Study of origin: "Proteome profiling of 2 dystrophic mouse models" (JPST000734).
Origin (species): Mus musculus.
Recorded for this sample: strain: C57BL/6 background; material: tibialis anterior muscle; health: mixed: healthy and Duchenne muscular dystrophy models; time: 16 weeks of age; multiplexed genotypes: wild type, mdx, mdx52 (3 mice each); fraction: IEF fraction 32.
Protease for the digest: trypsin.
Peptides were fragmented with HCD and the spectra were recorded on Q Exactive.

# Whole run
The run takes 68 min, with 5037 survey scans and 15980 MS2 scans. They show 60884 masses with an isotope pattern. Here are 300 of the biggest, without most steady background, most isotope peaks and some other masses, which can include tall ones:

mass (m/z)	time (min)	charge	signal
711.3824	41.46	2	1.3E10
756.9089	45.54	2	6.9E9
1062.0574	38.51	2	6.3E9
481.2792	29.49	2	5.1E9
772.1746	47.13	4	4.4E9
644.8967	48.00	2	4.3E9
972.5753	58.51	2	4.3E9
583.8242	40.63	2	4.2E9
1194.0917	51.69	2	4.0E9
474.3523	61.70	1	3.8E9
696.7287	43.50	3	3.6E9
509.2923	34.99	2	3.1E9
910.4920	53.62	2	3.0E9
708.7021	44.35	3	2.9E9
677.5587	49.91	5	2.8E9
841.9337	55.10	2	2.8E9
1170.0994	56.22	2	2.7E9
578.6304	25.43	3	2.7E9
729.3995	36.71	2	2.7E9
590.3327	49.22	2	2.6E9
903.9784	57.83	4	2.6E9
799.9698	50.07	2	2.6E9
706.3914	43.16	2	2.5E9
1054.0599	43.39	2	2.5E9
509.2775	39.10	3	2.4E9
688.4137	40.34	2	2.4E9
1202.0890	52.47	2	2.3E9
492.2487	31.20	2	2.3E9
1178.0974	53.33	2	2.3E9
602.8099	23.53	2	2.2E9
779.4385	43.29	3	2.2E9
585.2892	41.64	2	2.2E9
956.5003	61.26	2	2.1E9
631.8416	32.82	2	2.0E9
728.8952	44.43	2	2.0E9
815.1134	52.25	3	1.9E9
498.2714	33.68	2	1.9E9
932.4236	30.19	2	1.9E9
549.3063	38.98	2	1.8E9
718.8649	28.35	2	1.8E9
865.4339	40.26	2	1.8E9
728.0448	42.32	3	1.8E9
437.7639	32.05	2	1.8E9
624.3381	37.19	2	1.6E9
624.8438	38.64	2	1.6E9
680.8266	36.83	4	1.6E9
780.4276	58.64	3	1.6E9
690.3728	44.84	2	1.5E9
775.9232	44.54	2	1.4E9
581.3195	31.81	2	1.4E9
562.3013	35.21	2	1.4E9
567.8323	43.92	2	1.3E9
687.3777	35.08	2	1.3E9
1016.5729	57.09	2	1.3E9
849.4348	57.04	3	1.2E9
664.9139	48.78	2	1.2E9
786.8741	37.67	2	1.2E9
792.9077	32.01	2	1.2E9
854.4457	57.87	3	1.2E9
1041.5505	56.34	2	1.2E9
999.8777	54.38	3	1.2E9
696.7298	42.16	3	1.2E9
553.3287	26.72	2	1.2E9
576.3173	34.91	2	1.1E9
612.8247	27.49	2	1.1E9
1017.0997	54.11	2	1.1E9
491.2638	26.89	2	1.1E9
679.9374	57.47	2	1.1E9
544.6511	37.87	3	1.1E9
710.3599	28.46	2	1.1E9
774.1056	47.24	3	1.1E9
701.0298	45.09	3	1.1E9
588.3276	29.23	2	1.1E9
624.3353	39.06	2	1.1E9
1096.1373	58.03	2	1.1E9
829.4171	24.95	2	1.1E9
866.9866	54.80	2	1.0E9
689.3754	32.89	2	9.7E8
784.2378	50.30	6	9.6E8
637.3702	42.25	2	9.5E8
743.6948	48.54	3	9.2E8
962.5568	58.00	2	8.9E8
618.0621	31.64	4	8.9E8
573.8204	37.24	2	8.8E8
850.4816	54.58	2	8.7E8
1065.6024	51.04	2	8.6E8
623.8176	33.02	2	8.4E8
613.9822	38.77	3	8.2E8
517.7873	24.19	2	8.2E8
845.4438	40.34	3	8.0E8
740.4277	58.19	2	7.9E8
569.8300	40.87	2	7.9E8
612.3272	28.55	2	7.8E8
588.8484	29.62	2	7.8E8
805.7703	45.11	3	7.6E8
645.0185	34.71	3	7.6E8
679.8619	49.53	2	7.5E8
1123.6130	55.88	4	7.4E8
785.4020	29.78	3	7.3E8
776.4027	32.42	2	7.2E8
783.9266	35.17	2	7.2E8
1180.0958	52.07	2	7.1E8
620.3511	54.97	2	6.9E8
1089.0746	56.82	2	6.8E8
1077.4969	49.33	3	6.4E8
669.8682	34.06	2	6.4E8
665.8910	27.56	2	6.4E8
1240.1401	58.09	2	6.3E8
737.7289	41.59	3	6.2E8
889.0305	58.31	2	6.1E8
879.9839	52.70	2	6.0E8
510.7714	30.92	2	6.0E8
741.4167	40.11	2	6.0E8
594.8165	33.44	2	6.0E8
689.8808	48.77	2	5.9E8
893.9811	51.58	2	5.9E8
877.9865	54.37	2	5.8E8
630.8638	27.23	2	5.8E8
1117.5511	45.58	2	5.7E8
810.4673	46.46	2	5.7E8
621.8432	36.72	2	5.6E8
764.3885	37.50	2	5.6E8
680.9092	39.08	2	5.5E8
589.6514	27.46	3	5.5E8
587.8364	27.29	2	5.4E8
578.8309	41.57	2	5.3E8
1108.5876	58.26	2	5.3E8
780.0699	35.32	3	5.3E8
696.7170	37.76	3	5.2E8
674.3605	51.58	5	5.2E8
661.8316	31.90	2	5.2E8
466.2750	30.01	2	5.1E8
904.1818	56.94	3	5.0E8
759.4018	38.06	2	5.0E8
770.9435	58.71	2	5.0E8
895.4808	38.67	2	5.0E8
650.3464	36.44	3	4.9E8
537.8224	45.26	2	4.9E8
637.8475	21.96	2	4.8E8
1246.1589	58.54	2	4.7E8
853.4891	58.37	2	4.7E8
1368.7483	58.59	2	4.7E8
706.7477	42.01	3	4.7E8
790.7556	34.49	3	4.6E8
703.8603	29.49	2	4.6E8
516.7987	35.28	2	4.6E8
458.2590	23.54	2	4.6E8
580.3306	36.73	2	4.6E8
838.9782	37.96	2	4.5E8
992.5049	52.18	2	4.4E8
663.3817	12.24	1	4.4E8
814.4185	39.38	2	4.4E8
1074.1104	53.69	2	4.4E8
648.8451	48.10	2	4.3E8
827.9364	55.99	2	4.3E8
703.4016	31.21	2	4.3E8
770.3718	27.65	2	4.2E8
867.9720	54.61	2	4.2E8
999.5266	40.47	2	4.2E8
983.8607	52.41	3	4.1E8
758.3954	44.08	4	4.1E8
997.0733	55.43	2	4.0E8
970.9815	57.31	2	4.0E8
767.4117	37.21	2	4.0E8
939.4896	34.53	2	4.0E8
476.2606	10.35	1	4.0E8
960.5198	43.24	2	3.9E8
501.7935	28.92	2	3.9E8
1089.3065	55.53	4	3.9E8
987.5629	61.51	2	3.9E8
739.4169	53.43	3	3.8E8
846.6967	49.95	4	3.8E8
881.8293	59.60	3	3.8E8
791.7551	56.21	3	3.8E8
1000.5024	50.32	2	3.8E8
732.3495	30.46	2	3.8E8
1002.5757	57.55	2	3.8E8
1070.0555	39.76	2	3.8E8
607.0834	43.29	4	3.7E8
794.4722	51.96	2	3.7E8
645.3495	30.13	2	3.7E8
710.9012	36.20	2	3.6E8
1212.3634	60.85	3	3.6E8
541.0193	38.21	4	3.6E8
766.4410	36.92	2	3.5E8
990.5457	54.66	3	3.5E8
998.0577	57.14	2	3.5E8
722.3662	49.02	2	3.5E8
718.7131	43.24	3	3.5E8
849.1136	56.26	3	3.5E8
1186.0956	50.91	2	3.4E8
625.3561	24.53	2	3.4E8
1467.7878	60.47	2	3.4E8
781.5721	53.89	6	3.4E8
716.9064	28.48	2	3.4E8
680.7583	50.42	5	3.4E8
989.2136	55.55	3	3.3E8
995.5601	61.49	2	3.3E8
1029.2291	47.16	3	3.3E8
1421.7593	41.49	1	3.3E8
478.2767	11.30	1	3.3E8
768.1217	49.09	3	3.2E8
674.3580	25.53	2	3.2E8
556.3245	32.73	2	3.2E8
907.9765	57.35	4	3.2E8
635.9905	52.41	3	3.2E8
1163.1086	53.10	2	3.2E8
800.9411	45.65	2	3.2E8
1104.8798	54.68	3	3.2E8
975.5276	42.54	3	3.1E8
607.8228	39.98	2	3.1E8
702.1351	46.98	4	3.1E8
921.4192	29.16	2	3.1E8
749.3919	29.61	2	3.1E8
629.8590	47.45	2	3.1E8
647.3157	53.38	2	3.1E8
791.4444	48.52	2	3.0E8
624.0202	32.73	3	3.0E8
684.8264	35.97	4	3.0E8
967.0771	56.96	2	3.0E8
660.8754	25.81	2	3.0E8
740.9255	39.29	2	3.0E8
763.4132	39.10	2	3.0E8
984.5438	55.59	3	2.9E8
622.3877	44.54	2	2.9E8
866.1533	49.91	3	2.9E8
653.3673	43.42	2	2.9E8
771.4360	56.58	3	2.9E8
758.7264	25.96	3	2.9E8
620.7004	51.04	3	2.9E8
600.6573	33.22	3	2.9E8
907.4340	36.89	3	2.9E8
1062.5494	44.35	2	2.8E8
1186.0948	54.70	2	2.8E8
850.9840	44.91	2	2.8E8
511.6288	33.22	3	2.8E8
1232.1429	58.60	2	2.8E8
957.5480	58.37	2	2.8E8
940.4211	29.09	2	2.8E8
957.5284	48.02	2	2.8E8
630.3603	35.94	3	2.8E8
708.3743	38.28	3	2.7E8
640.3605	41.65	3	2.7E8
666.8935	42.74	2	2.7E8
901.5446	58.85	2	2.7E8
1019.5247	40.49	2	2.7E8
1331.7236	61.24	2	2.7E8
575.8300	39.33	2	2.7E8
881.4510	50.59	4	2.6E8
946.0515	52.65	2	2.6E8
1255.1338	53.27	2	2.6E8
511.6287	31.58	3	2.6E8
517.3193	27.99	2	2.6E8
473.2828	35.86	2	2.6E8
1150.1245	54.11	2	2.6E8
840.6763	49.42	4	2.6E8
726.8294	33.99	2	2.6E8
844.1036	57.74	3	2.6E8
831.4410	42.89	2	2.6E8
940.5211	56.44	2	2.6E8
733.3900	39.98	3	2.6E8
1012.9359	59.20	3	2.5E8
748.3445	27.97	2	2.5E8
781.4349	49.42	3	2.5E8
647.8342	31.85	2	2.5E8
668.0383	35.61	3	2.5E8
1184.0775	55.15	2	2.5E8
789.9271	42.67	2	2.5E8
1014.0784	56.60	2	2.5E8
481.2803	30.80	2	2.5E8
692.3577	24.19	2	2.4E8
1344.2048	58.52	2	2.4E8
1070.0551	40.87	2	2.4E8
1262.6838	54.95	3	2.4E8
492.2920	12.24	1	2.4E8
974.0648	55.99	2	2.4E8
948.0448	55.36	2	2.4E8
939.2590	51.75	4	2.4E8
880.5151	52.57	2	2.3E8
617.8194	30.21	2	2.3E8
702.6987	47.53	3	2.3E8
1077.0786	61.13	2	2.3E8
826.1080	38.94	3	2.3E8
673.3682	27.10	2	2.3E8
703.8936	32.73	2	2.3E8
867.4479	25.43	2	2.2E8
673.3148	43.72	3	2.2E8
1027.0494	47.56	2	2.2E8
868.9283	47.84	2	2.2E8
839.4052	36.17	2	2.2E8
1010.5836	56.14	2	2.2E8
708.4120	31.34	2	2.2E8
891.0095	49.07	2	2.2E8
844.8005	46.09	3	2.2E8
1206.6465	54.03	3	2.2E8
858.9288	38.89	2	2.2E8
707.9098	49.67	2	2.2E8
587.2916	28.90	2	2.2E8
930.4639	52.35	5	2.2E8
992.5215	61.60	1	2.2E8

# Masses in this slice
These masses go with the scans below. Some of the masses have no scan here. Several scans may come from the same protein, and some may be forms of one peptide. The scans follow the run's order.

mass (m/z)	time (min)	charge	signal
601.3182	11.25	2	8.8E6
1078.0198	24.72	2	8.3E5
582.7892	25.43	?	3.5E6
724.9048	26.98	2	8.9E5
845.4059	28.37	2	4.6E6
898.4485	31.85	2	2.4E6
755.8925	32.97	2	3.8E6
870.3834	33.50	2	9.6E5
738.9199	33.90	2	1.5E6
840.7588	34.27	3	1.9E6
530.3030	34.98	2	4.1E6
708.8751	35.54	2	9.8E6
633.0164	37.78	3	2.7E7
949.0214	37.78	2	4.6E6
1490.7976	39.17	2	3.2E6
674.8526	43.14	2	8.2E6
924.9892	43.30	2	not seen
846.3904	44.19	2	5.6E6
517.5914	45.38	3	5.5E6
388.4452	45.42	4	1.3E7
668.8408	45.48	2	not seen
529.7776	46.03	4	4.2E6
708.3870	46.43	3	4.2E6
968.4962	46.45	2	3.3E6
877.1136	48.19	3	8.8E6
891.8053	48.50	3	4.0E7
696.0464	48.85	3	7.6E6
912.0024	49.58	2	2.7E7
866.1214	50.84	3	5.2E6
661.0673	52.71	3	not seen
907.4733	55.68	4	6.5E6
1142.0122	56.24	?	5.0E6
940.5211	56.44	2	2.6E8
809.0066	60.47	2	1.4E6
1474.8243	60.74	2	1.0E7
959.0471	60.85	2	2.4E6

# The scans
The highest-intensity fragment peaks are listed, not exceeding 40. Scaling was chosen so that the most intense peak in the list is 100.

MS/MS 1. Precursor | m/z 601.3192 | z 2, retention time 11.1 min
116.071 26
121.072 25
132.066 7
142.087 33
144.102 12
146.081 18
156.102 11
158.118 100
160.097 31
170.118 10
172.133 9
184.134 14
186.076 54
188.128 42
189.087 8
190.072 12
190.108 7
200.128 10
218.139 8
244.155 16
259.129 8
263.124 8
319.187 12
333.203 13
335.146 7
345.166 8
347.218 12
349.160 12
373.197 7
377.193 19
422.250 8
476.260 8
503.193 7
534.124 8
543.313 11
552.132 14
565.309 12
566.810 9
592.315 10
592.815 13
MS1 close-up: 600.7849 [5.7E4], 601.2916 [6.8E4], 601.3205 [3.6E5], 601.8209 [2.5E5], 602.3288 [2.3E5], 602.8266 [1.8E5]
Rank 1: no peptide assigned

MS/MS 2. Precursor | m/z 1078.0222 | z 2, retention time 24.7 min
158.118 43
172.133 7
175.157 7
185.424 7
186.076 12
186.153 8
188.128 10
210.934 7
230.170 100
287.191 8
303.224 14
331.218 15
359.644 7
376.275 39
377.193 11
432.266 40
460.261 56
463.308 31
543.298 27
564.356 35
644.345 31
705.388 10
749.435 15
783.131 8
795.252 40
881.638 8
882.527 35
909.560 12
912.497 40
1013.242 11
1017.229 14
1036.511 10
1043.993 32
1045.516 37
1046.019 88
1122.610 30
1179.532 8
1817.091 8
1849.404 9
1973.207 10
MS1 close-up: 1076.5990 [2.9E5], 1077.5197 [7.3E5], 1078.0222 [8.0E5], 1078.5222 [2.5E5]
Rank 1: (tmt)-TEM(ox)TASSSSDYGQTSK(tmt) via the M+1 peak
Probability correct: 0.90
Protein: Transcriptional regulator ERG (Erg, P81270)
What each peak is: y1 = 376.28; y2 = 463.31; y3 = 564.36; y5 = 749.44; y6 = 912.50; b1 = 331.22; b2 = 460.26; b3-64 = 543.30; b4-64 = 644.35; a1 = 303.22; a2 = 432.27; parent-64^2 = 1045.52; tag ion = 230.17; parent-64^2 isotope = 1046.02

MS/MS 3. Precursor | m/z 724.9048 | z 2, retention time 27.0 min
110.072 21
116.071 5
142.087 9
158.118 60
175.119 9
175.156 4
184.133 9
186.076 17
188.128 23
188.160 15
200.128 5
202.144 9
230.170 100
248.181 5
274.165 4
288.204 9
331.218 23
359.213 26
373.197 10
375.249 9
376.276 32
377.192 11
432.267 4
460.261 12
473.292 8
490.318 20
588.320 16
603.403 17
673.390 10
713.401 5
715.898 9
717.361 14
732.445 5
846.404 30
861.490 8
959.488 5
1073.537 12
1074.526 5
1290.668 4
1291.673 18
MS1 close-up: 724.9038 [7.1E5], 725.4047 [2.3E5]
Rank 1: (tmt)-ETQEELNK(tmt)
Probability correct: 0.99
Protein: Golgin subfamily A member 5 (Golga5, Q9QYE6)
What each peak is: y1 = 376.28; y2 = 490.32; y3 = 603.40; y4 = 732.45; y5 = 861.49; b1 = 359.21; b2 = 460.26; b3 = 588.32; b4 = 717.36; b5 = 846.40; b6 = 959.49; b7 = 1073.54; y2-17 = 473.29; a1 = 331.22; a2 = 432.27; parent-18^2 = 715.90; tag ion = 230.17

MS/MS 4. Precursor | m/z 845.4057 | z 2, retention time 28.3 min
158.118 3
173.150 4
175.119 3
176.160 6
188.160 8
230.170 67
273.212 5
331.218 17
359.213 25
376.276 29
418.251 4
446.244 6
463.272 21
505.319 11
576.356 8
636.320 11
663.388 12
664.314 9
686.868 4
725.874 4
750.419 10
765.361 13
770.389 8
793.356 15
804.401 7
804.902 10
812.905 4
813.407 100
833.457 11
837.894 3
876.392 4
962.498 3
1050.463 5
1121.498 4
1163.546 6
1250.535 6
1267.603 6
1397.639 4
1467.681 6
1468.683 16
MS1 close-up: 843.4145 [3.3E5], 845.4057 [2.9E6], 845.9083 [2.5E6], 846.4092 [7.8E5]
Rank 1: (tmt)-ESW(diox)EM(ox)SSAEK(tmt)
Probability correct: 0.90
Protein: Peptidyl-prolyl cis-trans isomerase FKBP4 (Fkbp4, P30416)
What each peak is: y1 = 376.28; y2 = 505.32; y3 = 576.36; y4 = 663.39; y5 = 750.42; b1 = 359.21; b2 = 446.24; b3 = 664.31; b4 = 793.36; y6-64 = 833.46; y7-64 = 962.50; y9-64 = 1267.60; b5-64 = 876.39; b7-64 = 1050.46; b8-64 = 1121.50; b9-64 = 1250.54; a1 = 331.22; a2 = 418.25; a3 = 636.32; a4 = 765.36; parent-64^2 = 813.41; tag ion = 230.17

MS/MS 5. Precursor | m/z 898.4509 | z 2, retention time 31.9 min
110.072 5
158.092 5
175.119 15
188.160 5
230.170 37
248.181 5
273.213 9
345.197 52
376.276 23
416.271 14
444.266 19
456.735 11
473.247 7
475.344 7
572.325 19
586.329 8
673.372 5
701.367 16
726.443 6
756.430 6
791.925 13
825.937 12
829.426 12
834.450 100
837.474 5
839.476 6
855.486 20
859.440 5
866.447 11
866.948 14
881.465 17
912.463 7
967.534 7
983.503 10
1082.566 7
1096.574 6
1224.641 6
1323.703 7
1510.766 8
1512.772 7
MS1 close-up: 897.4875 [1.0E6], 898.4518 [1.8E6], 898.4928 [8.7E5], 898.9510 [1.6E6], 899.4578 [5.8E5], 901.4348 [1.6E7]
Rank 1: (tmt)-DVQEQM(ox)AVLM(ox)QSR
Probability correct: 0.99
Protein: Rab GTPase-binding effector protein 1 (Rabep1, O35551)
What each peak is: y1 = 175.12; b1 = 345.20; b2 = 444.27; b3 = 572.33; b4 = 701.37; b5 = 829.43; y1-17 = 158.09; y4-64 = 473.25; y5-64 = 586.33; b6-64 = 912.46; b7-64 = 983.50; b8-64 = 1082.57; a2 = 416.27; a4 = 673.37; parent-64^2 = 866.45; tag ion = 230.17; parent-64^2 isotope = 866.95

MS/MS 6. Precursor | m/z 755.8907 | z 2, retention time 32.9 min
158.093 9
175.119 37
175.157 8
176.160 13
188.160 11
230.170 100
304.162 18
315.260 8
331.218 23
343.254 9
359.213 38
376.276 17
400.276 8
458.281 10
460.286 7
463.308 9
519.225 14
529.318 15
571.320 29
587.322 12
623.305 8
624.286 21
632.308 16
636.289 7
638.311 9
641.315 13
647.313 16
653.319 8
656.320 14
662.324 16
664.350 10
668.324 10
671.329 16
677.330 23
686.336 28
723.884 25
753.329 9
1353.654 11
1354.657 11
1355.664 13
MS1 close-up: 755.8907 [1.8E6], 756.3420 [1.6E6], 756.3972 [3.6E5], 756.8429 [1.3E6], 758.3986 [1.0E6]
Rank 1: (tmt)-EVEENW(diox)SK(tmt)
Probability correct: 0.90
Protein: E3 ubiquitin-protein ligase UBR4 (Ubr4, A2AN08)
What each peak is: y1 = 376.28; y2 = 463.31; b1 = 359.21; b2 = 458.28; b3 = 587.32; y3-17 = 664.35; a1 = 331.22; tag ion = 230.17

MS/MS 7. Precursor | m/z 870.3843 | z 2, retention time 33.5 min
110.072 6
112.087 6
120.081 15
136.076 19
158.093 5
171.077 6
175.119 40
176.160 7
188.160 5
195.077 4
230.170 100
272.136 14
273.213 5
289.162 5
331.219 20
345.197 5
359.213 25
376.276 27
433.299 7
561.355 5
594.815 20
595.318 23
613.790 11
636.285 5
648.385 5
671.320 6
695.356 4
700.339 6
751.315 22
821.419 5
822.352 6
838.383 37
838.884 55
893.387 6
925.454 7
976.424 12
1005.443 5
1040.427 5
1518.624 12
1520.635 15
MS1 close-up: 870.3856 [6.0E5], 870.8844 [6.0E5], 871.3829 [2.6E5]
Rank 1: (tmt)-EM(diox)NDAAM(ox)FYTNR
Probability correct: 0.90
Protein: Adenylyl cyclase-associated protein 1 (Cap1, P40124)
What each peak is: y1 = 175.12; y2 = 289.16; y5 = 700.34; b1 = 359.21; b3 = 636.29; b4 = 751.32; b5 = 822.35; b6 = 893.39; b7 = 1040.43; y1-17 = 158.09; y2-17 = 272.14; y8-64 = 925.45; b7-64 = 976.42; a1 = 331.22; parent-64^2 = 838.38; Imm-R-17 = 112.09; Imm-F = 120.08; Imm-Y = 136.08; tag ion = 230.17; parent-64^2 isotope = 838.88

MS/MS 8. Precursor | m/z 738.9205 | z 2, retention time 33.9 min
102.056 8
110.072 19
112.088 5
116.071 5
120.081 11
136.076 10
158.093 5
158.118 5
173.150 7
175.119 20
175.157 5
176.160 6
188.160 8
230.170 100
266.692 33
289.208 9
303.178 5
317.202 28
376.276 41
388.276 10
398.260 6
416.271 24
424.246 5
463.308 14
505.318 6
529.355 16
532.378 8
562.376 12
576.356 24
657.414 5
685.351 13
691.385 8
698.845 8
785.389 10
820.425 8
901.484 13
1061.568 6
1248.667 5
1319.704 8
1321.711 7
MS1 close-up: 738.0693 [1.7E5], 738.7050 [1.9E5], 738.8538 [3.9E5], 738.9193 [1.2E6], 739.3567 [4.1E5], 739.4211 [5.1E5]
Rank 1: (tmt)-SVLQEDAEK(tmt)
Probability correct: 0.99
Protein: Rab GTPase-binding effector protein 1 (Rabep1, O35551)
What each peak is: y1 = 376.28; y2 = 505.32; y3 = 576.36; y4 = 691.39; y5 = 820.43; y7 = 1061.57; b1 = 317.20; b2 = 416.27; b3 = 529.36; b4 = 657.41; b6 = 901.48; b2-18 = 398.26; a1 = 289.21; a2 = 388.28; Imm-E = 102.06; tag ion = 230.17

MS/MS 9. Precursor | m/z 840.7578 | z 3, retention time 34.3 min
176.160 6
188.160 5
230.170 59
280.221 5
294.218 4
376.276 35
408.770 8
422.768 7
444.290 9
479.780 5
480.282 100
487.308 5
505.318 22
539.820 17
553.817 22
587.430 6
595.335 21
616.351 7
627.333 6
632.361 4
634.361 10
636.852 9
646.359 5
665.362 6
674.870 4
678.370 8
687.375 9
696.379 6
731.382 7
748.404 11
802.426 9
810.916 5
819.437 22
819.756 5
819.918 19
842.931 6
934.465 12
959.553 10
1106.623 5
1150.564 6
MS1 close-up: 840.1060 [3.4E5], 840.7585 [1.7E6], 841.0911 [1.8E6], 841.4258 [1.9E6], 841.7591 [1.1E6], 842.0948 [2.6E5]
Rank 1: (tmt)-K(tmt)QEDFM(ox)TTMDANEEK(tmt)
Probability correct: 0.90
Not ruled out: (tmt)-K(tmt)QEDFMTTM(ox)DANEEK(tmt) (0.05)
Same sequence; the site is what is uncertain.
Protein: Spectrin beta chain, non-erythrocytic 1 (Sptbn1, Q62261)
What each peak is under the best match: y1 = 376.28; y2 = 505.32; y3 = 634.36; y4 = 748.40; y5 = 819.44; y6 = 934.47; b1 = 587.43; b1^2 = 294.22; b3^2 = 422.77; b4 = 959.55; b4^2 = 480.28; b5 = 1106.62; b5^2 = 553.82; b6^2 = 627.33; y2-18 = 487.31; y3-18 = 616.35; y4-17 = 731.38; tag ion = 230.17

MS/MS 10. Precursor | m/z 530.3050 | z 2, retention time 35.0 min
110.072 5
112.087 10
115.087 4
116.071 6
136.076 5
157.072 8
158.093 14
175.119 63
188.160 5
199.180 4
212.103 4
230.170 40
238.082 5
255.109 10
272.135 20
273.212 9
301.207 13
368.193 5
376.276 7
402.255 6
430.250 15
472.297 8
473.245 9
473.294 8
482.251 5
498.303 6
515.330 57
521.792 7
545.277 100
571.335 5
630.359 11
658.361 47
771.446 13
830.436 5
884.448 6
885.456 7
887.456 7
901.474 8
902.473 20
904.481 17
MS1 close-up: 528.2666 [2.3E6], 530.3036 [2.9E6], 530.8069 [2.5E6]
Rank 1: (tmt)-AEDLLNR
Probability correct: 0.99
Protein: Golgin subfamily A member 5 (Golga5, Q9QYE6)
What each peak is: y1 = 175.12; y4 = 515.33; y5 = 630.36; b1 = 301.21; b2 = 430.25; b3 = 545.28; b4 = 658.36; b5 = 771.45; y1-17 = 158.09; y2-17 = 272.14; y4-17 = 498.30; a1 = 273.21; a2 = 402.26; parent-17^2 = 521.79; Imm-R-17 = 112.09; tag ion = 230.17

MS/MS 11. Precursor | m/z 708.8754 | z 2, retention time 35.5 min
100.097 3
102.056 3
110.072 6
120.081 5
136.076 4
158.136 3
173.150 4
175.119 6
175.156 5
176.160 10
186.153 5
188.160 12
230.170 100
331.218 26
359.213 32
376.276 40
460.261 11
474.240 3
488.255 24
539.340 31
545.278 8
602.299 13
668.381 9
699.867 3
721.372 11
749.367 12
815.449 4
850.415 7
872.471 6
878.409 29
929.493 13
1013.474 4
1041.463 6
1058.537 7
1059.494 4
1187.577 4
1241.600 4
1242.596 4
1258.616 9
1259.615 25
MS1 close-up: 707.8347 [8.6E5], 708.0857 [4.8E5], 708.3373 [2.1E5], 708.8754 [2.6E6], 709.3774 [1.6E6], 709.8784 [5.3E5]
Rank 1: (tmt)-EEGGFEYK(tmt)
Probability correct: 0.99
Protein: Coatomer subunit gamma-1 (Copg1, Q9QZE5)
What each peak is: y1 = 376.28; y2 = 539.34; y3 = 668.38; y4 = 815.45; y5 = 872.47; y6 = 929.49; y7 = 1058.54; b1 = 359.21; b2 = 488.26; b3 = 545.28; b4 = 602.30; b5 = 749.37; b6 = 878.41; b7 = 1041.46; a1 = 331.22; a2 = 460.26; a5 = 721.37; a6 = 850.42; a7 = 1013.47; parent-18^2 = 699.87; Imm-E = 102.06; Imm-F = 120.08; Imm-Y = 136.08; tag ion = 230.17

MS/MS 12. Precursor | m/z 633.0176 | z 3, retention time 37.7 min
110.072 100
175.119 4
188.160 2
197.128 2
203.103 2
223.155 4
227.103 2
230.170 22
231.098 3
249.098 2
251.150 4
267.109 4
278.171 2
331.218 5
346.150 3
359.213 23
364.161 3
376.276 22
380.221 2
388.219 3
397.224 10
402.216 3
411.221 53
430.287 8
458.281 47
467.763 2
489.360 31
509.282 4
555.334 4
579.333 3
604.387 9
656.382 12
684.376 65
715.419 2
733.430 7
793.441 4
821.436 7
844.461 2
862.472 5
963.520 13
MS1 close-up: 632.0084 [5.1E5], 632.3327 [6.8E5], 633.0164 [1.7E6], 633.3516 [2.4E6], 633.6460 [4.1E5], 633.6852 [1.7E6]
Rank 1: (tmt)-EVPEHITEEDLK(tmt)
Probability correct: 0.99
Protein: tRNA methyltransferase 10 homolog C (Trmt10c, Q3UFY8)
What each peak is: y1 = 376.28; y2 = 489.36; y3 = 604.39; y4 = 733.43; y5 = 862.47; y6 = 963.52; b1 = 359.21; b2 = 458.28; b3 = 555.33; b4 = 684.38; b5 = 821.44; b5^2 = 411.22; b6^2 = 467.76; y4-18 = 715.42; y5-18 = 844.46; b5-18^2 = 402.22; b7-18^2 = 509.28; a1 = 331.22; a2 = 430.29; a4 = 656.38; a5 = 793.44; int(VP) = 197.13; int(TE-28) = 203.10; int(HI-28) = 223.16; int(PE) = 227.10; int(TE) = 231.10; int(EH-18) = 249.10; int(HI) = 251.15; int(EH) = 267.11; int(PEH-18) = 346.15; int(PEH) = 364.16; Imm-H = 110.07; tag ion = 230.17

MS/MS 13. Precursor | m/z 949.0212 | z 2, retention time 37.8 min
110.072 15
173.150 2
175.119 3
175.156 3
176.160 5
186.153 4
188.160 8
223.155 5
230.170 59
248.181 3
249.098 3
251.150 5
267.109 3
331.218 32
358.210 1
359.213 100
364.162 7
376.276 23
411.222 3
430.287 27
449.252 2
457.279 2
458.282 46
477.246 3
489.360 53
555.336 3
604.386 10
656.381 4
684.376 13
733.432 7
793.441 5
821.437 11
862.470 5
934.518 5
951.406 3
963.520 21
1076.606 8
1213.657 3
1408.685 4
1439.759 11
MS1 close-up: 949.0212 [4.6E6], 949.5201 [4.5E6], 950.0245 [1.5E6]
The same neutral mass as scan 12, in a different charge state and at about the same time. Shared peaks include scan 12's b4, b5, y1, y2, y3, y4, y5 and y6.
Rank 1: (tmt)-EVPEHITEEDLK(tmt)
Probability correct: 0.99
Protein: tRNA methyltransferase 10 homolog C (Trmt10c, Q3UFY8)
What each peak is: y1 = 376.28; y2 = 489.36; y3 = 604.39; y4 = 733.43; y5 = 862.47; y6 = 963.52; y7 = 1076.61; y8 = 1213.66; y10 = 1439.76; b1 = 359.21; b2 = 458.28; b3 = 555.34; b4 = 684.38; b5 = 821.44; b6 = 934.52; b10 = 1408.69; a1 = 331.22; a2 = 430.29; a4 = 656.38; a5 = 793.44; int(HI-28) = 223.16; int(EH-18) = 249.10; int(HI) = 251.15; int(EH) = 267.11; int(PEH) = 364.16; int(PEHI) = 477.25; Imm-H = 110.07; tag ion = 230.17

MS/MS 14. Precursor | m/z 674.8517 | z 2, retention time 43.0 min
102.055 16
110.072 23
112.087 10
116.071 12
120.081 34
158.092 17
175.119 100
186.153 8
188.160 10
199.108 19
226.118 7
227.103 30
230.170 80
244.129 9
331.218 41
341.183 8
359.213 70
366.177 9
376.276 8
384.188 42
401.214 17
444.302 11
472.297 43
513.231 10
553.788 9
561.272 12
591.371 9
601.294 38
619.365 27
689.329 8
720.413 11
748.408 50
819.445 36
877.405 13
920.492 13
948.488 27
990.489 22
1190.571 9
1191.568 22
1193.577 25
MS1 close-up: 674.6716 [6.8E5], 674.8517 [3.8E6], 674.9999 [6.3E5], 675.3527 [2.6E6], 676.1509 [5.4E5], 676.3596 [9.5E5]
Rank 1: unidentified

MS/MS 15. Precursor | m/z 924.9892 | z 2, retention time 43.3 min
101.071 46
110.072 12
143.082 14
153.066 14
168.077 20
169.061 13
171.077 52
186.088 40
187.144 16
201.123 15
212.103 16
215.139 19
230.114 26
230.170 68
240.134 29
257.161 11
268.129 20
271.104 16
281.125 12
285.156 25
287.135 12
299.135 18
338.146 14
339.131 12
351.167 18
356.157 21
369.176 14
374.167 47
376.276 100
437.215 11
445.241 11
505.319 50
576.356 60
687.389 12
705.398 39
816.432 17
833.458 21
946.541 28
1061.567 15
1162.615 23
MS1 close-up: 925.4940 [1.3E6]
Rank 1: STQGVTLTDLQEAEK(tmt)
Probability correct: 0.99
Protein: Protein phosphatase 1 regulatory subunit 12B (Ppp1r12b, Q8BG95) (or a close relative)
What each peak is: y1 = 376.28; y2 = 505.32; y3 = 576.36; y4 = 705.40; y5 = 833.46; y6 = 946.54; y7 = 1061.57; y8 = 1162.62; b4 = 374.17; y4-18 = 687.39; y5-17 = 816.43; b2-18 = 171.08; b3-18 = 299.14; b4-18 = 356.16; int(QG) = 186.09; int(TL-28) = 187.14; int(VT) = 201.12; int(TQ-18) = 212.10; int(TL) = 215.14; int(TQ) = 230.11; int(QGV) = 285.16; int(TQG) = 287.14; Imm-Q = 101.07; tag ion = 230.17

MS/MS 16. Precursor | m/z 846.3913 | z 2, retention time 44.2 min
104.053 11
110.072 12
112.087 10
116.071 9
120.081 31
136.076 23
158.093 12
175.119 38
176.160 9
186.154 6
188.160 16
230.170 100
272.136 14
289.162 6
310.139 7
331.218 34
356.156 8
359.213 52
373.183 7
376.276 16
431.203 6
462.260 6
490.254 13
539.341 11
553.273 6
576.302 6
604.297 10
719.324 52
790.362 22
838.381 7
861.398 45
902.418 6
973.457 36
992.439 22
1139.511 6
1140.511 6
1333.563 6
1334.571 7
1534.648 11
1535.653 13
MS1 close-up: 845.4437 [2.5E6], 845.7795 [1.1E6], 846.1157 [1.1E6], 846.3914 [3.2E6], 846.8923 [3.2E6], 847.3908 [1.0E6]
Relative to scan 7, this peptide measures about 47.99 Da lighter. Recurring here: that scan's b1, y1 and y2. Moved by the same mass: that scan's b7 to 992.44.
Rank 1: (tmt)-EMNDAAMFYTNR
Probability correct: 0.99
Protein: Adenylyl cyclase-associated protein 1 (Cap1, P40124)
What each peak is: y1 = 175.12; y2 = 289.16; y4 = 553.27; y7 = 902.42; y8 = 973.46; y11 = 1333.56; b1 = 359.21; b2 = 490.25; b3 = 604.30; b4 = 719.32; b5 = 790.36; b6 = 861.40; b7 = 992.44; b8 = 1139.51; y1-17 = 158.09; y2-17 = 272.14; y3-17 = 373.18; a1 = 331.22; a2 = 462.26; a3 = 576.30; Imm-M = 104.05; Imm-R-17 = 112.09; Imm-F = 120.08; Imm-Y = 136.08; tag ion = 230.17; b8 isotope = 1140.51; y11 isotope = 1334.57

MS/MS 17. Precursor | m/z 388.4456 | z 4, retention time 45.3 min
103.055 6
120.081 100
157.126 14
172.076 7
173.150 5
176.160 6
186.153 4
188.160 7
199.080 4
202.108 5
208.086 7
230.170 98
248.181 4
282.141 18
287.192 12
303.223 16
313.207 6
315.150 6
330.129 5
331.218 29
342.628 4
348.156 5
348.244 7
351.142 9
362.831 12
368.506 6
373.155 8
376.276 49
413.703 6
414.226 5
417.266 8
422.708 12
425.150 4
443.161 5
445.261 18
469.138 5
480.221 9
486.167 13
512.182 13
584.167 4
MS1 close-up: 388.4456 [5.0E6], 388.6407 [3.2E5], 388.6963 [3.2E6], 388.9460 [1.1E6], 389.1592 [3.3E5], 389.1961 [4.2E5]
Rank 1: (tmt)-TNFDAFPDK(tmt) with a calcium ion in place of two protons (+37.947 Da); the site is not settled
Probability correct: 0.90
Protein: Glycogen phosphorylase, muscle form (Pygm, Q9WUB3)
What each peak is: y1 = 376.28; y5^2 = 422.71; y6^2 = 480.22; b1 = 331.22; b2 = 445.26; y5-18^2 = 413.70; a1 = 303.22; a2 = 417.27; int(AFPD(ca)) = 469.14; Imm-F = 120.08; tag ion = 230.17

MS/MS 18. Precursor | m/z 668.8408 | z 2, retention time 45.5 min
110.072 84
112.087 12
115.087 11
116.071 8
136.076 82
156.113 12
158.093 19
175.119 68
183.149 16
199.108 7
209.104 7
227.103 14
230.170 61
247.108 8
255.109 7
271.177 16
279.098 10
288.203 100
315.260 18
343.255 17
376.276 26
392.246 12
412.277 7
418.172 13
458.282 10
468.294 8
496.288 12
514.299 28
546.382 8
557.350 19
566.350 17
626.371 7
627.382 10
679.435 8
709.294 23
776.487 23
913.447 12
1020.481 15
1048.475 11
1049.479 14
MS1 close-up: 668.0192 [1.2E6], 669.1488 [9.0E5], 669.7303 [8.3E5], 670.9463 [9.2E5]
Rank 1: (tmt)-DM(ox)GC(cam)LEPLR via the M+1 peak
Probability correct: 0.80
Not ruled out: (tmt)-DM(ox)GC(cam)LPELR via the M+1 peak (0.05)
These differ by one swap of neighbours.
Protein: Integrin alpha-L (Itgal, P24063), if the peptide is right
What each peak is under the best match: y1 = 175.12; y2 = 288.20; y4 = 514.30; y5 = 627.38; b7 = 1048.48; y1-17 = 158.09; y2-17 = 271.18; y4-18 = 496.29; Imm-R-17 = 112.09; tag ion = 230.17; b7 isotope = 1049.48

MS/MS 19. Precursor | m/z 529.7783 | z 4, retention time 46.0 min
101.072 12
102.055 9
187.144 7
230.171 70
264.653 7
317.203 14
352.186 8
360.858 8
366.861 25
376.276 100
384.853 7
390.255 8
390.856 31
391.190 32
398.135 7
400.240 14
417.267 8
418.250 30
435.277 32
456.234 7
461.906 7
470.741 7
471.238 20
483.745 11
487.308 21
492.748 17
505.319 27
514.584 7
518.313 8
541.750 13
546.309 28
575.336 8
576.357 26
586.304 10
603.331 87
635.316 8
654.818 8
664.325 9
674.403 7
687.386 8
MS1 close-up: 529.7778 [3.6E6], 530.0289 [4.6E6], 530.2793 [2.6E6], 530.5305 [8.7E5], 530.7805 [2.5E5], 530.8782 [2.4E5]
Compared with scan 15, the neutral mass is about 267.12 Da heavier. Recurring here: scan 15's y1, y2 and y3.
Rank 1: (tmt)-STQGVTLTDLQEAEK(tmt) + a calcium ion in place of two protons (+37.947 Da) (site open)
Probability correct: 0.90
Protein: Protein phosphatase 1 regulatory subunit 12B (Ppp1r12b, Q8BG95) (or a close relative)
What each peak is: y1 = 376.28; y2 = 505.32; y3 = 576.36; y6^2 = 492.75; b1 = 317.20; b2 = 418.25; b3 = 546.31; b4 = 603.33; y2-18 = 487.31; y6-18^2 = 483.75; y7-17^2 = 541.75; b2-18 = 400.24; b4-17 = 586.30; a2 = 390.26; a3 = 518.31; a4 = 575.34; Imm-Q = 101.07; Imm-E = 102.06; tag ion = 230.17

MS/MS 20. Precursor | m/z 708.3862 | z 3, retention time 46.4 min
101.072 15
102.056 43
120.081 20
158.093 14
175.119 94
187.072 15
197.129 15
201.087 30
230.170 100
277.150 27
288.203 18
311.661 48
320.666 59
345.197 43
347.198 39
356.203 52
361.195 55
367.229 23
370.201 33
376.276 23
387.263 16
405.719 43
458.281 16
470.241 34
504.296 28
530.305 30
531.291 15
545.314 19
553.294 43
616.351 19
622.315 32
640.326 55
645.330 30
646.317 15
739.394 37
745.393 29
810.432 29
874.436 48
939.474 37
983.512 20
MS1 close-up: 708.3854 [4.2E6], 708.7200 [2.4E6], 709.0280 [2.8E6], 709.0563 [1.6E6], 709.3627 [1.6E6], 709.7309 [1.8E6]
Rank 1: (tmt)-DLSAEELEAFQK(tmt)ER
Probability correct: 0.99
Protein: Large ribosomal subunit protein uL11m (Mrpl11, Q9CQF0)
What each peak is: y1 = 175.12; y6^2 = 504.30; b1 = 345.20; b2 = 458.28; b3 = 545.31; b4 = 616.35; b5 = 745.39; b6 = 874.44; y1-17 = 158.09; Imm-Q = 101.07; Imm-E = 102.06; Imm-F = 120.08; tag ion = 230.17
Probably mixed in: (tmt)-HADSVAELGEQIDNLQR, 3+, precursor 708.70. Ions: y4 = 530.31; b3 = 553.29; b4 = 640.33; y5 = 645.33; b5 = 739.39; b6 = 810.43; b7 = 939.47

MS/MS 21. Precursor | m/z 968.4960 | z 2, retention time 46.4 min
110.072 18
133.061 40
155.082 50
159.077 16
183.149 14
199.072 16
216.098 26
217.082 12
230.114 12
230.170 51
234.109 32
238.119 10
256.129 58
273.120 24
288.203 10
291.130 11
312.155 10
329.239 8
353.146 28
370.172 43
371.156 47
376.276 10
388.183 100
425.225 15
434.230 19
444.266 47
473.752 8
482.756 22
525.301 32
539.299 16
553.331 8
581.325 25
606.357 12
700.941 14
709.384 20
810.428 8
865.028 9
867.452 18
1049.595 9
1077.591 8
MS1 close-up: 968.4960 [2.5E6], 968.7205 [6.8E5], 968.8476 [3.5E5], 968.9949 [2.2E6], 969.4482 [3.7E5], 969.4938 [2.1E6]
Rank 1: (tmt)-VDHQTGPIVWGEPGTN
Probability correct: 0.99
Protein: Glucose-6-phosphate isomerase (Gpi, P06745)
What each peak is: y1 = 133.06; y2 = 234.11; y3 = 291.13; y4 = 388.18; b1 = 329.24; b2 = 444.27; b3 = 581.33; b4 = 709.38; b5 = 810.43; b6 = 867.45; b8 = 1077.59; b8^2 = 539.30; y2-18 = 216.10; y2-17 = 217.08; y3-18 = 273.12; y4-18 = 370.17; y4-17 = 371.16; a3 = 553.33; a8 = 1049.60; int(GP) = 155.08; int(TG) = 159.08; int(QT) = 230.11; int(TGP-18) = 238.12; int(TGP) = 256.13; Imm-H = 110.07; tag ion = 230.17

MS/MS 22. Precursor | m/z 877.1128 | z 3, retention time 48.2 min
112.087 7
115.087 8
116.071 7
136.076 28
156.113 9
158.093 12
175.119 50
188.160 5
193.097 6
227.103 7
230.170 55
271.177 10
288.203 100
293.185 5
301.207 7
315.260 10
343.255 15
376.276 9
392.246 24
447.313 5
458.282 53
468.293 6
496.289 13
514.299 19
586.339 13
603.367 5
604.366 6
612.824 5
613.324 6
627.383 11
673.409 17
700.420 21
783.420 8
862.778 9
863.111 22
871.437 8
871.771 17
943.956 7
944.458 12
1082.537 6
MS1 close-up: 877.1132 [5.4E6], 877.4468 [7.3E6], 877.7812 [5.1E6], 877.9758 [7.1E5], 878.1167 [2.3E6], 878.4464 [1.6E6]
Rank 1: (tmt)-LDQRGYNAQ(deam)EYYDRIPELR
Probability correct: 0.40
Not ruled out: (tmt)-LDQRGYN(deam)AQEYYDRIPELR (0.20); (tmt)-LDQ(deam)RGYNAQEYYDRIPELR (0.15); (tmt)-LDQRGYNAQEYYDRIPELR via the M+1 peak (0.10)
Either deamidation, or the instrument picked a heavier isotope.
Protein: Glycogen phosphorylase, muscle form (Pygm, Q9WUB3)
What each peak is under the best match: y1 = 175.12; y2 = 288.20; y4 = 514.30; y5 = 627.38; y6^2 = 392.25; y9^2 = 612.82; b1 = 343.26; b2 = 458.28; b3 = 586.34; y1-17 = 158.09; y2-17 = 271.18; y4-18 = 496.29; a1 = 315.26; parent-17^3 = 871.44; int(PE) = 227.10; Imm-R-17 = 112.09; Imm-Y = 136.08; tag ion = 230.17; y9^2 isotope = 613.32; parent-17^3 isotope = 871.77

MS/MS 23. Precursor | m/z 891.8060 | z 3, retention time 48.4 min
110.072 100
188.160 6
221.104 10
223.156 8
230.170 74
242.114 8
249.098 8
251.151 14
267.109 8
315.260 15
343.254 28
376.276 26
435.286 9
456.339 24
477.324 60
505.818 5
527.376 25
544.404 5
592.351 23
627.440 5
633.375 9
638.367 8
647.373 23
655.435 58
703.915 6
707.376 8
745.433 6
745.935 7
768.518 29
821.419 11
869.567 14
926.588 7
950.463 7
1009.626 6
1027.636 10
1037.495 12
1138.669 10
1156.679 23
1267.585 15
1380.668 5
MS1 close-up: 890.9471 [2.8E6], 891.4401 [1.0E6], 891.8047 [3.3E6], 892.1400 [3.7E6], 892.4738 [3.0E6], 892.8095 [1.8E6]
Rank 1: (tmt)-ILAQITGTEHLTESENDN(deam)TK(tmt)
Probability correct: 0.99
Protein: PDZ and LIM domain protein 5 (Pdlim5, Q8CI51)
What each peak is: y1 = 376.28; y2 = 477.32; y3 = 592.35; y4 = 707.38; y5 = 821.42; y6 = 950.46; y7 = 1037.50; y9 = 1267.59; y10 = 1380.67; b1 = 343.25; b2 = 456.34; b3 = 527.38; b4 = 655.44; b5 = 768.52; b6 = 869.57; b7 = 926.59; b8 = 1027.64; b9 = 1156.68; b10^2 = 647.37; b11^2 = 703.92; b8-18 = 1009.63; b9-18 = 1138.67; b10-18^2 = 638.37; b12-18^2 = 745.43; a1 = 315.26; a4 = 627.44; int(HL-28) = 223.16; int(EH-18) = 249.10; int(HL) = 251.15; int(EH) = 267.11; Imm-H = 110.07; tag ion = 230.17; b12-18^2 isotope = 745.94

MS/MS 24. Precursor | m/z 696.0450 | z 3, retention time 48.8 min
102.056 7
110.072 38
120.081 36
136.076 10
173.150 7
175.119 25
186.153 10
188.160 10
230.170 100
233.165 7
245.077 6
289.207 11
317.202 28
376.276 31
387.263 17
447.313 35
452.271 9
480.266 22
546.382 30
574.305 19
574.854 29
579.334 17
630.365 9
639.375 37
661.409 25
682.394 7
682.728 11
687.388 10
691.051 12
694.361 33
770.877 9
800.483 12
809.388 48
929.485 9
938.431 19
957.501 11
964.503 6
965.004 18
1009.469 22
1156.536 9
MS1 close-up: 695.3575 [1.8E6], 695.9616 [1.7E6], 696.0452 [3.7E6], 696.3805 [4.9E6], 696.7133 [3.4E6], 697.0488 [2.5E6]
Rank 1: (tmt)-SYVDDEAFIRDVAK(tmt)
Probability correct: 0.99
Protein: Glycogen phosphorylase, muscle form (Pygm, Q9WUB3)
What each peak is: y1 = 376.28; y2 = 447.31; y3 = 546.38; y4 = 661.41; y8^2 = 574.85; y9^2 = 639.38; b1 = 317.20; b2 = 480.27; b3 = 579.33; b4 = 694.36; b5 = 809.39; b6 = 938.43; b7 = 1009.47; b8 = 1156.54; b11^2 = 770.88; y5-17 = 800.48; y9-18^2 = 630.37; a1 = 289.21; a2 = 452.27; int(DE) = 245.08; Imm-E = 102.06; Imm-F = 120.08; Imm-Y = 136.08; tag ion = 230.17

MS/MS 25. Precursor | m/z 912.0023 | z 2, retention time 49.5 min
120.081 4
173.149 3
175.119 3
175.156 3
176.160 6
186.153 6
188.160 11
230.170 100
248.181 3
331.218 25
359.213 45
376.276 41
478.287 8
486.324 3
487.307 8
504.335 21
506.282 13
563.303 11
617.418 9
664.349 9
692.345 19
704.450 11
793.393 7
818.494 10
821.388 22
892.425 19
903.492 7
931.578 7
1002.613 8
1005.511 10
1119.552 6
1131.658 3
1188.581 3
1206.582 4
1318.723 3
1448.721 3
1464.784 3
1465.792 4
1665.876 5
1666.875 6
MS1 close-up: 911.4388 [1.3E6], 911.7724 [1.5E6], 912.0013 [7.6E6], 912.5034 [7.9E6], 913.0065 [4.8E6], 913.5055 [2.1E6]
Rank 1: (tmt)-EFGEEALNSLQK(tmt)
Probability correct: 0.99
Protein: ADP-ribose pyrophosphatase, mitochondrial (Nudt9, Q8BVU5)
What each peak is: y1 = 376.28; y2 = 504.34; y3 = 617.42; y4 = 704.45; y5 = 818.49; y6 = 931.58; y7 = 1002.61; y8 = 1131.66; y11 = 1464.78; b1 = 359.21; b2 = 506.28; b3 = 563.30; b4 = 692.35; b5 = 821.39; b6 = 892.43; b7 = 1005.51; b8 = 1119.55; b9 = 1206.58; y2-18 = 486.32; y2-17 = 487.31; b9-18 = 1188.58; a1 = 331.22; a2 = 478.29; a4 = 664.35; a5 = 793.39; parent-17^2 = 903.49; Imm-F = 120.08; tag ion = 230.17; y11 isotope = 1465.79

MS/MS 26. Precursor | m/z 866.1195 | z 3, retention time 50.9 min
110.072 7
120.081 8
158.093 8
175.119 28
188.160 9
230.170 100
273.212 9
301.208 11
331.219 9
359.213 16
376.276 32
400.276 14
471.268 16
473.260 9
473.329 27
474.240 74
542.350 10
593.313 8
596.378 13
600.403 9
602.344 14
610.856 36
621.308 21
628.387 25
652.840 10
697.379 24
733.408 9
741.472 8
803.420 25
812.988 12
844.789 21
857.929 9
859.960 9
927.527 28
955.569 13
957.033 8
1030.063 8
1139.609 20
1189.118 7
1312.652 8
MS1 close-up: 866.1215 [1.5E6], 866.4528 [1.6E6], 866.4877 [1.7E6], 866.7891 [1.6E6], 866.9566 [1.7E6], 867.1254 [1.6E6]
Rank 1: (tmt)-EDFPQK(tmt)W(kyn)PDLLTEM(ox)VNR
Probability correct: 0.90
Protein: Exportin-2 (Cse1l, Q9ERK4)
What each peak is: y1 = 175.12; b1 = 359.21; b2 = 474.24; b3 = 621.31; b6^2 = 602.34; b7^2 = 697.38; b9^2 = 803.42; b10^2 = 859.96; y1-17 = 158.09; y4-64 = 471.27; y8-64 = 927.53; y10-64 = 1139.61; a1 = 331.22; a3 = 593.31; parent-64^3 = 844.79; Imm-F = 120.08; tag ion = 230.17

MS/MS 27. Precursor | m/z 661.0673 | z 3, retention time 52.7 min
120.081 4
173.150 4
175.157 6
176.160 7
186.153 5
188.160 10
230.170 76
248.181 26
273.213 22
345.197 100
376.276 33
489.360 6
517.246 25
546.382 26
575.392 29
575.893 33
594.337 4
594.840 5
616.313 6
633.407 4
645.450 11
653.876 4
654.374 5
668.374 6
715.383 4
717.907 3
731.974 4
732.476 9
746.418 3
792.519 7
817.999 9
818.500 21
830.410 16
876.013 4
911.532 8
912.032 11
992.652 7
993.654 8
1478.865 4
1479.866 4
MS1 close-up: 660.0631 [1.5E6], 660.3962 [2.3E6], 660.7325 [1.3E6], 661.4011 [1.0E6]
Rank 1: none found

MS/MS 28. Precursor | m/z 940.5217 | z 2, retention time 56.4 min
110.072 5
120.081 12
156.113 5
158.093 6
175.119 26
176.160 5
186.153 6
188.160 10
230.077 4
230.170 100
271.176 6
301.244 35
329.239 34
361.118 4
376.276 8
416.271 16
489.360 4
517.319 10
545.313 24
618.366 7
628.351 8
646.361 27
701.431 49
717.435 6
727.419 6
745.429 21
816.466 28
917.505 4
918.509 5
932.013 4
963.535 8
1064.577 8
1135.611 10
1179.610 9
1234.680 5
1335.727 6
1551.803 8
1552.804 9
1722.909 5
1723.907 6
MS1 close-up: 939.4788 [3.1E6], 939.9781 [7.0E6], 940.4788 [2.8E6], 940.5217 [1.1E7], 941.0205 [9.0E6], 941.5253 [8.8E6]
Rank 1: (tmt)-VSETVAFTDVNSILR
Probability correct: 0.99
Protein: Bifunctional glutamate/proline--tRNA ligase (Eprs1, Q8CGC7)
What each peak is: y1 = 175.12; y6 = 701.43; y8 = 917.51; y10 = 1135.61; y11 = 1234.68; y12 = 1335.73; y14 = 1551.80; b1 = 329.24; b2 = 416.27; b3 = 545.31; b4 = 646.36; b5 = 745.43; b6 = 816.47; b7 = 963.54; b8 = 1064.58; b9 = 1179.61; y1-17 = 158.09; y2-17 = 271.18; b4-18 = 628.35; b5-18 = 727.42; a1 = 301.24; a3 = 517.32; a4 = 618.37; a5 = 717.44; parent-17^2 = 932.01; Imm-F = 120.08; tag ion = 230.17; y8 isotope = 918.51; y14 isotope = 1552.80

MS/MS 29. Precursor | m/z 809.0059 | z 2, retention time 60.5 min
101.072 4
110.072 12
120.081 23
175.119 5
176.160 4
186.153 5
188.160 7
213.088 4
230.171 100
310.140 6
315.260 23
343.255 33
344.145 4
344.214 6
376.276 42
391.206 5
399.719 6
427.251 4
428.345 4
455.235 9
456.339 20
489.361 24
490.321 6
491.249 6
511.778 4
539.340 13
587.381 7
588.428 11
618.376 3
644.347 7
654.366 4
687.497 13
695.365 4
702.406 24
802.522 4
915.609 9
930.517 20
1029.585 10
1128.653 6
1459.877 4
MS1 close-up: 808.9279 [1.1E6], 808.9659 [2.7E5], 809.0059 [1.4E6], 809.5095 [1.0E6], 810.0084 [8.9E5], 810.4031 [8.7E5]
Rank 1: (tmt)-ILMDLDVVLK(tmt)
Probability correct: 0.99
Protein: Dual specificity mitogen-activated protein kinase kinase 7 (Map2k7, Q8CE90)
What each peak is: y1 = 376.28; y2 = 489.36; y3 = 588.43; y4 = 687.50; y5 = 802.52; y6 = 915.61; b1 = 343.26; b2 = 456.34; b3 = 587.38; b4 = 702.41; b6 = 930.52; b7 = 1029.59; b8 = 1128.65; a1 = 315.26; a2 = 428.35; int(DLD) = 344.15; tag ion = 230.17

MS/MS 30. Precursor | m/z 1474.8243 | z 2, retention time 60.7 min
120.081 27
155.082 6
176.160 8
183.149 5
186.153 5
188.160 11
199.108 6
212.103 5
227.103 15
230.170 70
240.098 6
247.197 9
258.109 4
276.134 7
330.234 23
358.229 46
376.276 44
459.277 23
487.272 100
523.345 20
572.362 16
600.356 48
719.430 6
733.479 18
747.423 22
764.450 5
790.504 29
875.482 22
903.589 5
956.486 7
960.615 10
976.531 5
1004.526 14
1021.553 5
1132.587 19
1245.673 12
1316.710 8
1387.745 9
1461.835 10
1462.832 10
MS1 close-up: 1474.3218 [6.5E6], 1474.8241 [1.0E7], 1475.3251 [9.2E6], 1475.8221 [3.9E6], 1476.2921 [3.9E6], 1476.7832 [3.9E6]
Rank 1: (tmt)-QEIFQEQLAAVPEFQGLGPLFK(tmt) via the M+1 peak
Probability correct: 0.99
Protein: Coatomer subunit gamma-1 (Copg1, Q9QZE5)
What each peak is: y1 = 376.28; y2 = 523.35; y4 = 733.48; y5 = 790.50; y6 = 903.59; y7 = 960.62; y11 = 1461.84; b1 = 358.23; b2 = 487.27; b3 = 600.36; b4 = 747.42; b5 = 875.48; b6 = 1004.53; b7 = 1132.59; b8 = 1245.67; b9 = 1316.71; b10 = 1387.75; a1 = 330.23; a2 = 459.28; a3 = 572.36; a4 = 719.43; a6 = 976.53; int(GP) = 155.08; int(PE-28) = 199.11; int(PE) = 227.10; int(QE-18) = 240.10; int(QE) = 258.11; int(FQ) = 276.13; Imm-F = 120.08; tag ion = 230.17; y11 isotope = 1462.83

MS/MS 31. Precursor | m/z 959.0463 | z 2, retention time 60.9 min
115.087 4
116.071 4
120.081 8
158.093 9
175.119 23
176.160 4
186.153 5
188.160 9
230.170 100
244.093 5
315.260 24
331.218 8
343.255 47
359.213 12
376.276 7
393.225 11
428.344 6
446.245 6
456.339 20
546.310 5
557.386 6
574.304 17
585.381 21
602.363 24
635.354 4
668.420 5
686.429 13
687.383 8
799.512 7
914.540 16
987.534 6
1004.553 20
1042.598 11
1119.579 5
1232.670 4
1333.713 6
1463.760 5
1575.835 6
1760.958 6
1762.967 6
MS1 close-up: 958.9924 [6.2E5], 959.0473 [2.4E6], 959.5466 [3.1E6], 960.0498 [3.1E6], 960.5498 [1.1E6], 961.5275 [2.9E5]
Rank 1: (tmt)-ESQILSLLSDIGSGIR
Probability correct: 0.90
Protein: Inhibitor of nuclear factor kappa-B kinase subunit alpha (Chuk, Q60680)
What each peak is: y1 = 175.12; y6 = 602.36; b1 = 359.21; b2 = 446.25; b3 = 574.30; b4 = 687.38; y1-17 = 158.09; a1 = 331.22; a3 = 546.31; tag ion = 230.17

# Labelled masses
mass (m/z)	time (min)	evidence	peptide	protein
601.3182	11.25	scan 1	no label	-
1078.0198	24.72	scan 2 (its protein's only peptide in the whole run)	(tmt)-TEM(ox)TASSSSDYGQTSK(tmt) via the M+1 peak	Erg (rests on one peptide)
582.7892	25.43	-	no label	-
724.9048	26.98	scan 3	(tmt)-ETQEELNK(tmt)	Golga5
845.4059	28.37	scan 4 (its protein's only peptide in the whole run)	(tmt)-ESW(diox)EM(ox)SSAEK(tmt)	Fkbp4 (rests on one peptide)
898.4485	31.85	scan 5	(tmt)-DVQEQM(ox)AVLM(ox)QSR	Rabep1
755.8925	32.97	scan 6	(tmt)-EVEENW(diox)SK(tmt)	Ubr4
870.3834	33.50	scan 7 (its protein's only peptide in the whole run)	(tmt)-EM(diox)NDAAM(ox)FYTNR	Cap1 (rests on one peptide)
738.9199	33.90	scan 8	(tmt)-SVLQEDAEK(tmt)	Rabep1
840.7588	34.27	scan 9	(tmt)-K(tmt)QEDFM(ox)TTMDANEEK(tmt) (site uncertain)	Sptbn1
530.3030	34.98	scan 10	(tmt)-AEDLLNR	Golga5
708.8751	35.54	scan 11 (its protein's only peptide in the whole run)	(tmt)-EEGGFEYK(tmt)	Copg1 (rests on one peptide)
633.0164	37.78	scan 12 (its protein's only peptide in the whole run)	(tmt)-EVPEHITEEDLK(tmt)	Trmt10c (rests on one peptide)
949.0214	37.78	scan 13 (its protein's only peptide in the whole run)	(tmt)-EVPEHITEEDLK(tmt)	Trmt10c (rests on one peptide)
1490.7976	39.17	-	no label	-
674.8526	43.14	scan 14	no label	-
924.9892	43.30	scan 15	STQGVTLTDLQEAEK(tmt)	Ppp1r12b (or a close relative)
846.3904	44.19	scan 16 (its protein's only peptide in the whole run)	(tmt)-EMNDAAMFYTNR	Cap1 (rests on one peptide)
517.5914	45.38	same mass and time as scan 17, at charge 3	(tmt)-TNFDAFPDK(tmt), carrying a calcium ion in place of two protons (+37.947 Da) at an undetermined site	Pygm
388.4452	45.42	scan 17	(tmt)-TNFDAFPDK(tmt) with a calcium ion in place of two protons (+37.947 Da) (unlocalised)	Pygm
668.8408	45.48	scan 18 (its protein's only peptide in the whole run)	(tmt)-DM(ox)GC(cam)LEPLR via the M+1 peak (uncertain)	Itgal, if the peptide is right (rests on one peptide)
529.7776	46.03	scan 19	(tmt)-STQGVTLTDLQEAEK(tmt) with a calcium ion in place of two protons (+37.947 Da); the site is not settled	Ppp1r12b (or a close relative)
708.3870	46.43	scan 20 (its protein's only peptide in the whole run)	(tmt)-DLSAEELEAFQK(tmt)ER	Mrpl11 (rests on one peptide)
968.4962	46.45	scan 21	(tmt)-VDHQTGPIVWGEPGTN	Gpi
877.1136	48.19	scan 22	(tmt)-LDQRGYNAQ(deam)EYYDRIPELR (uncertain)	Pygm
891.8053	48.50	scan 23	(tmt)-ILAQITGTEHLTESENDN(deam)TK(tmt)	Pdlim5
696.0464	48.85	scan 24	(tmt)-SYVDDEAFIRDVAK(tmt)	Pygm
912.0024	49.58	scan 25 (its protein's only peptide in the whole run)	(tmt)-EFGEEALNSLQK(tmt)	Nudt9 (rests on one peptide)
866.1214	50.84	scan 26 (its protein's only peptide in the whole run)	(tmt)-EDFPQK(tmt)W(kyn)PDLLTEM(ox)VNR	Cse1l (rests on one peptide)
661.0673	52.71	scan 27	no label	-
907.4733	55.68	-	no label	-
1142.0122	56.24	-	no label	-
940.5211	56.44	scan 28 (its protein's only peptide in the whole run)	(tmt)-VSETVAFTDVNSILR	Eprs1 (rests on one peptide)
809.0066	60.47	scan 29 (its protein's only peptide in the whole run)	(tmt)-ILMDLDVVLK(tmt)	Map2k7 (rests on one peptide)
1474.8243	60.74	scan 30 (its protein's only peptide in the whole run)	(tmt)-QEIFQEQLAAVPEFQGLGPLFK(tmt) via the M+1 peak	Copg1 (rests on one peptide)
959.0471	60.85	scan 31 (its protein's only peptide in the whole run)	(tmt)-ESQILSLLSDIGSGIR	Chuk (rests on one peptide)

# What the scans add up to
- Scans 3 and 10: 2 peptides of Golgin subfamily A member 5 (Golga5, Q9QYE6). These scans cover residues 11-17 and 252-259 of its 729 residues.
- Scans 5 and 8: 2 peptides of Rab GTPase-binding effector protein 1 (Rabep1, O35551). These scans cover residues 246-254 and 623-635 of its 862 residues.
- Scans 11 and 30: 2 peptides of Coatomer subunit gamma-1 (Copg1, Q9QZE5). These scans cover residues 407-414 and 610-631 of its 874 residues.
- Scans 17, 22 and 24: 3 peptides of Glycogen phosphorylase, muscle form (Pygm, Q9WUB3). These scans cover residues 325-333, 524-537 and 722-740 of its 842 residues.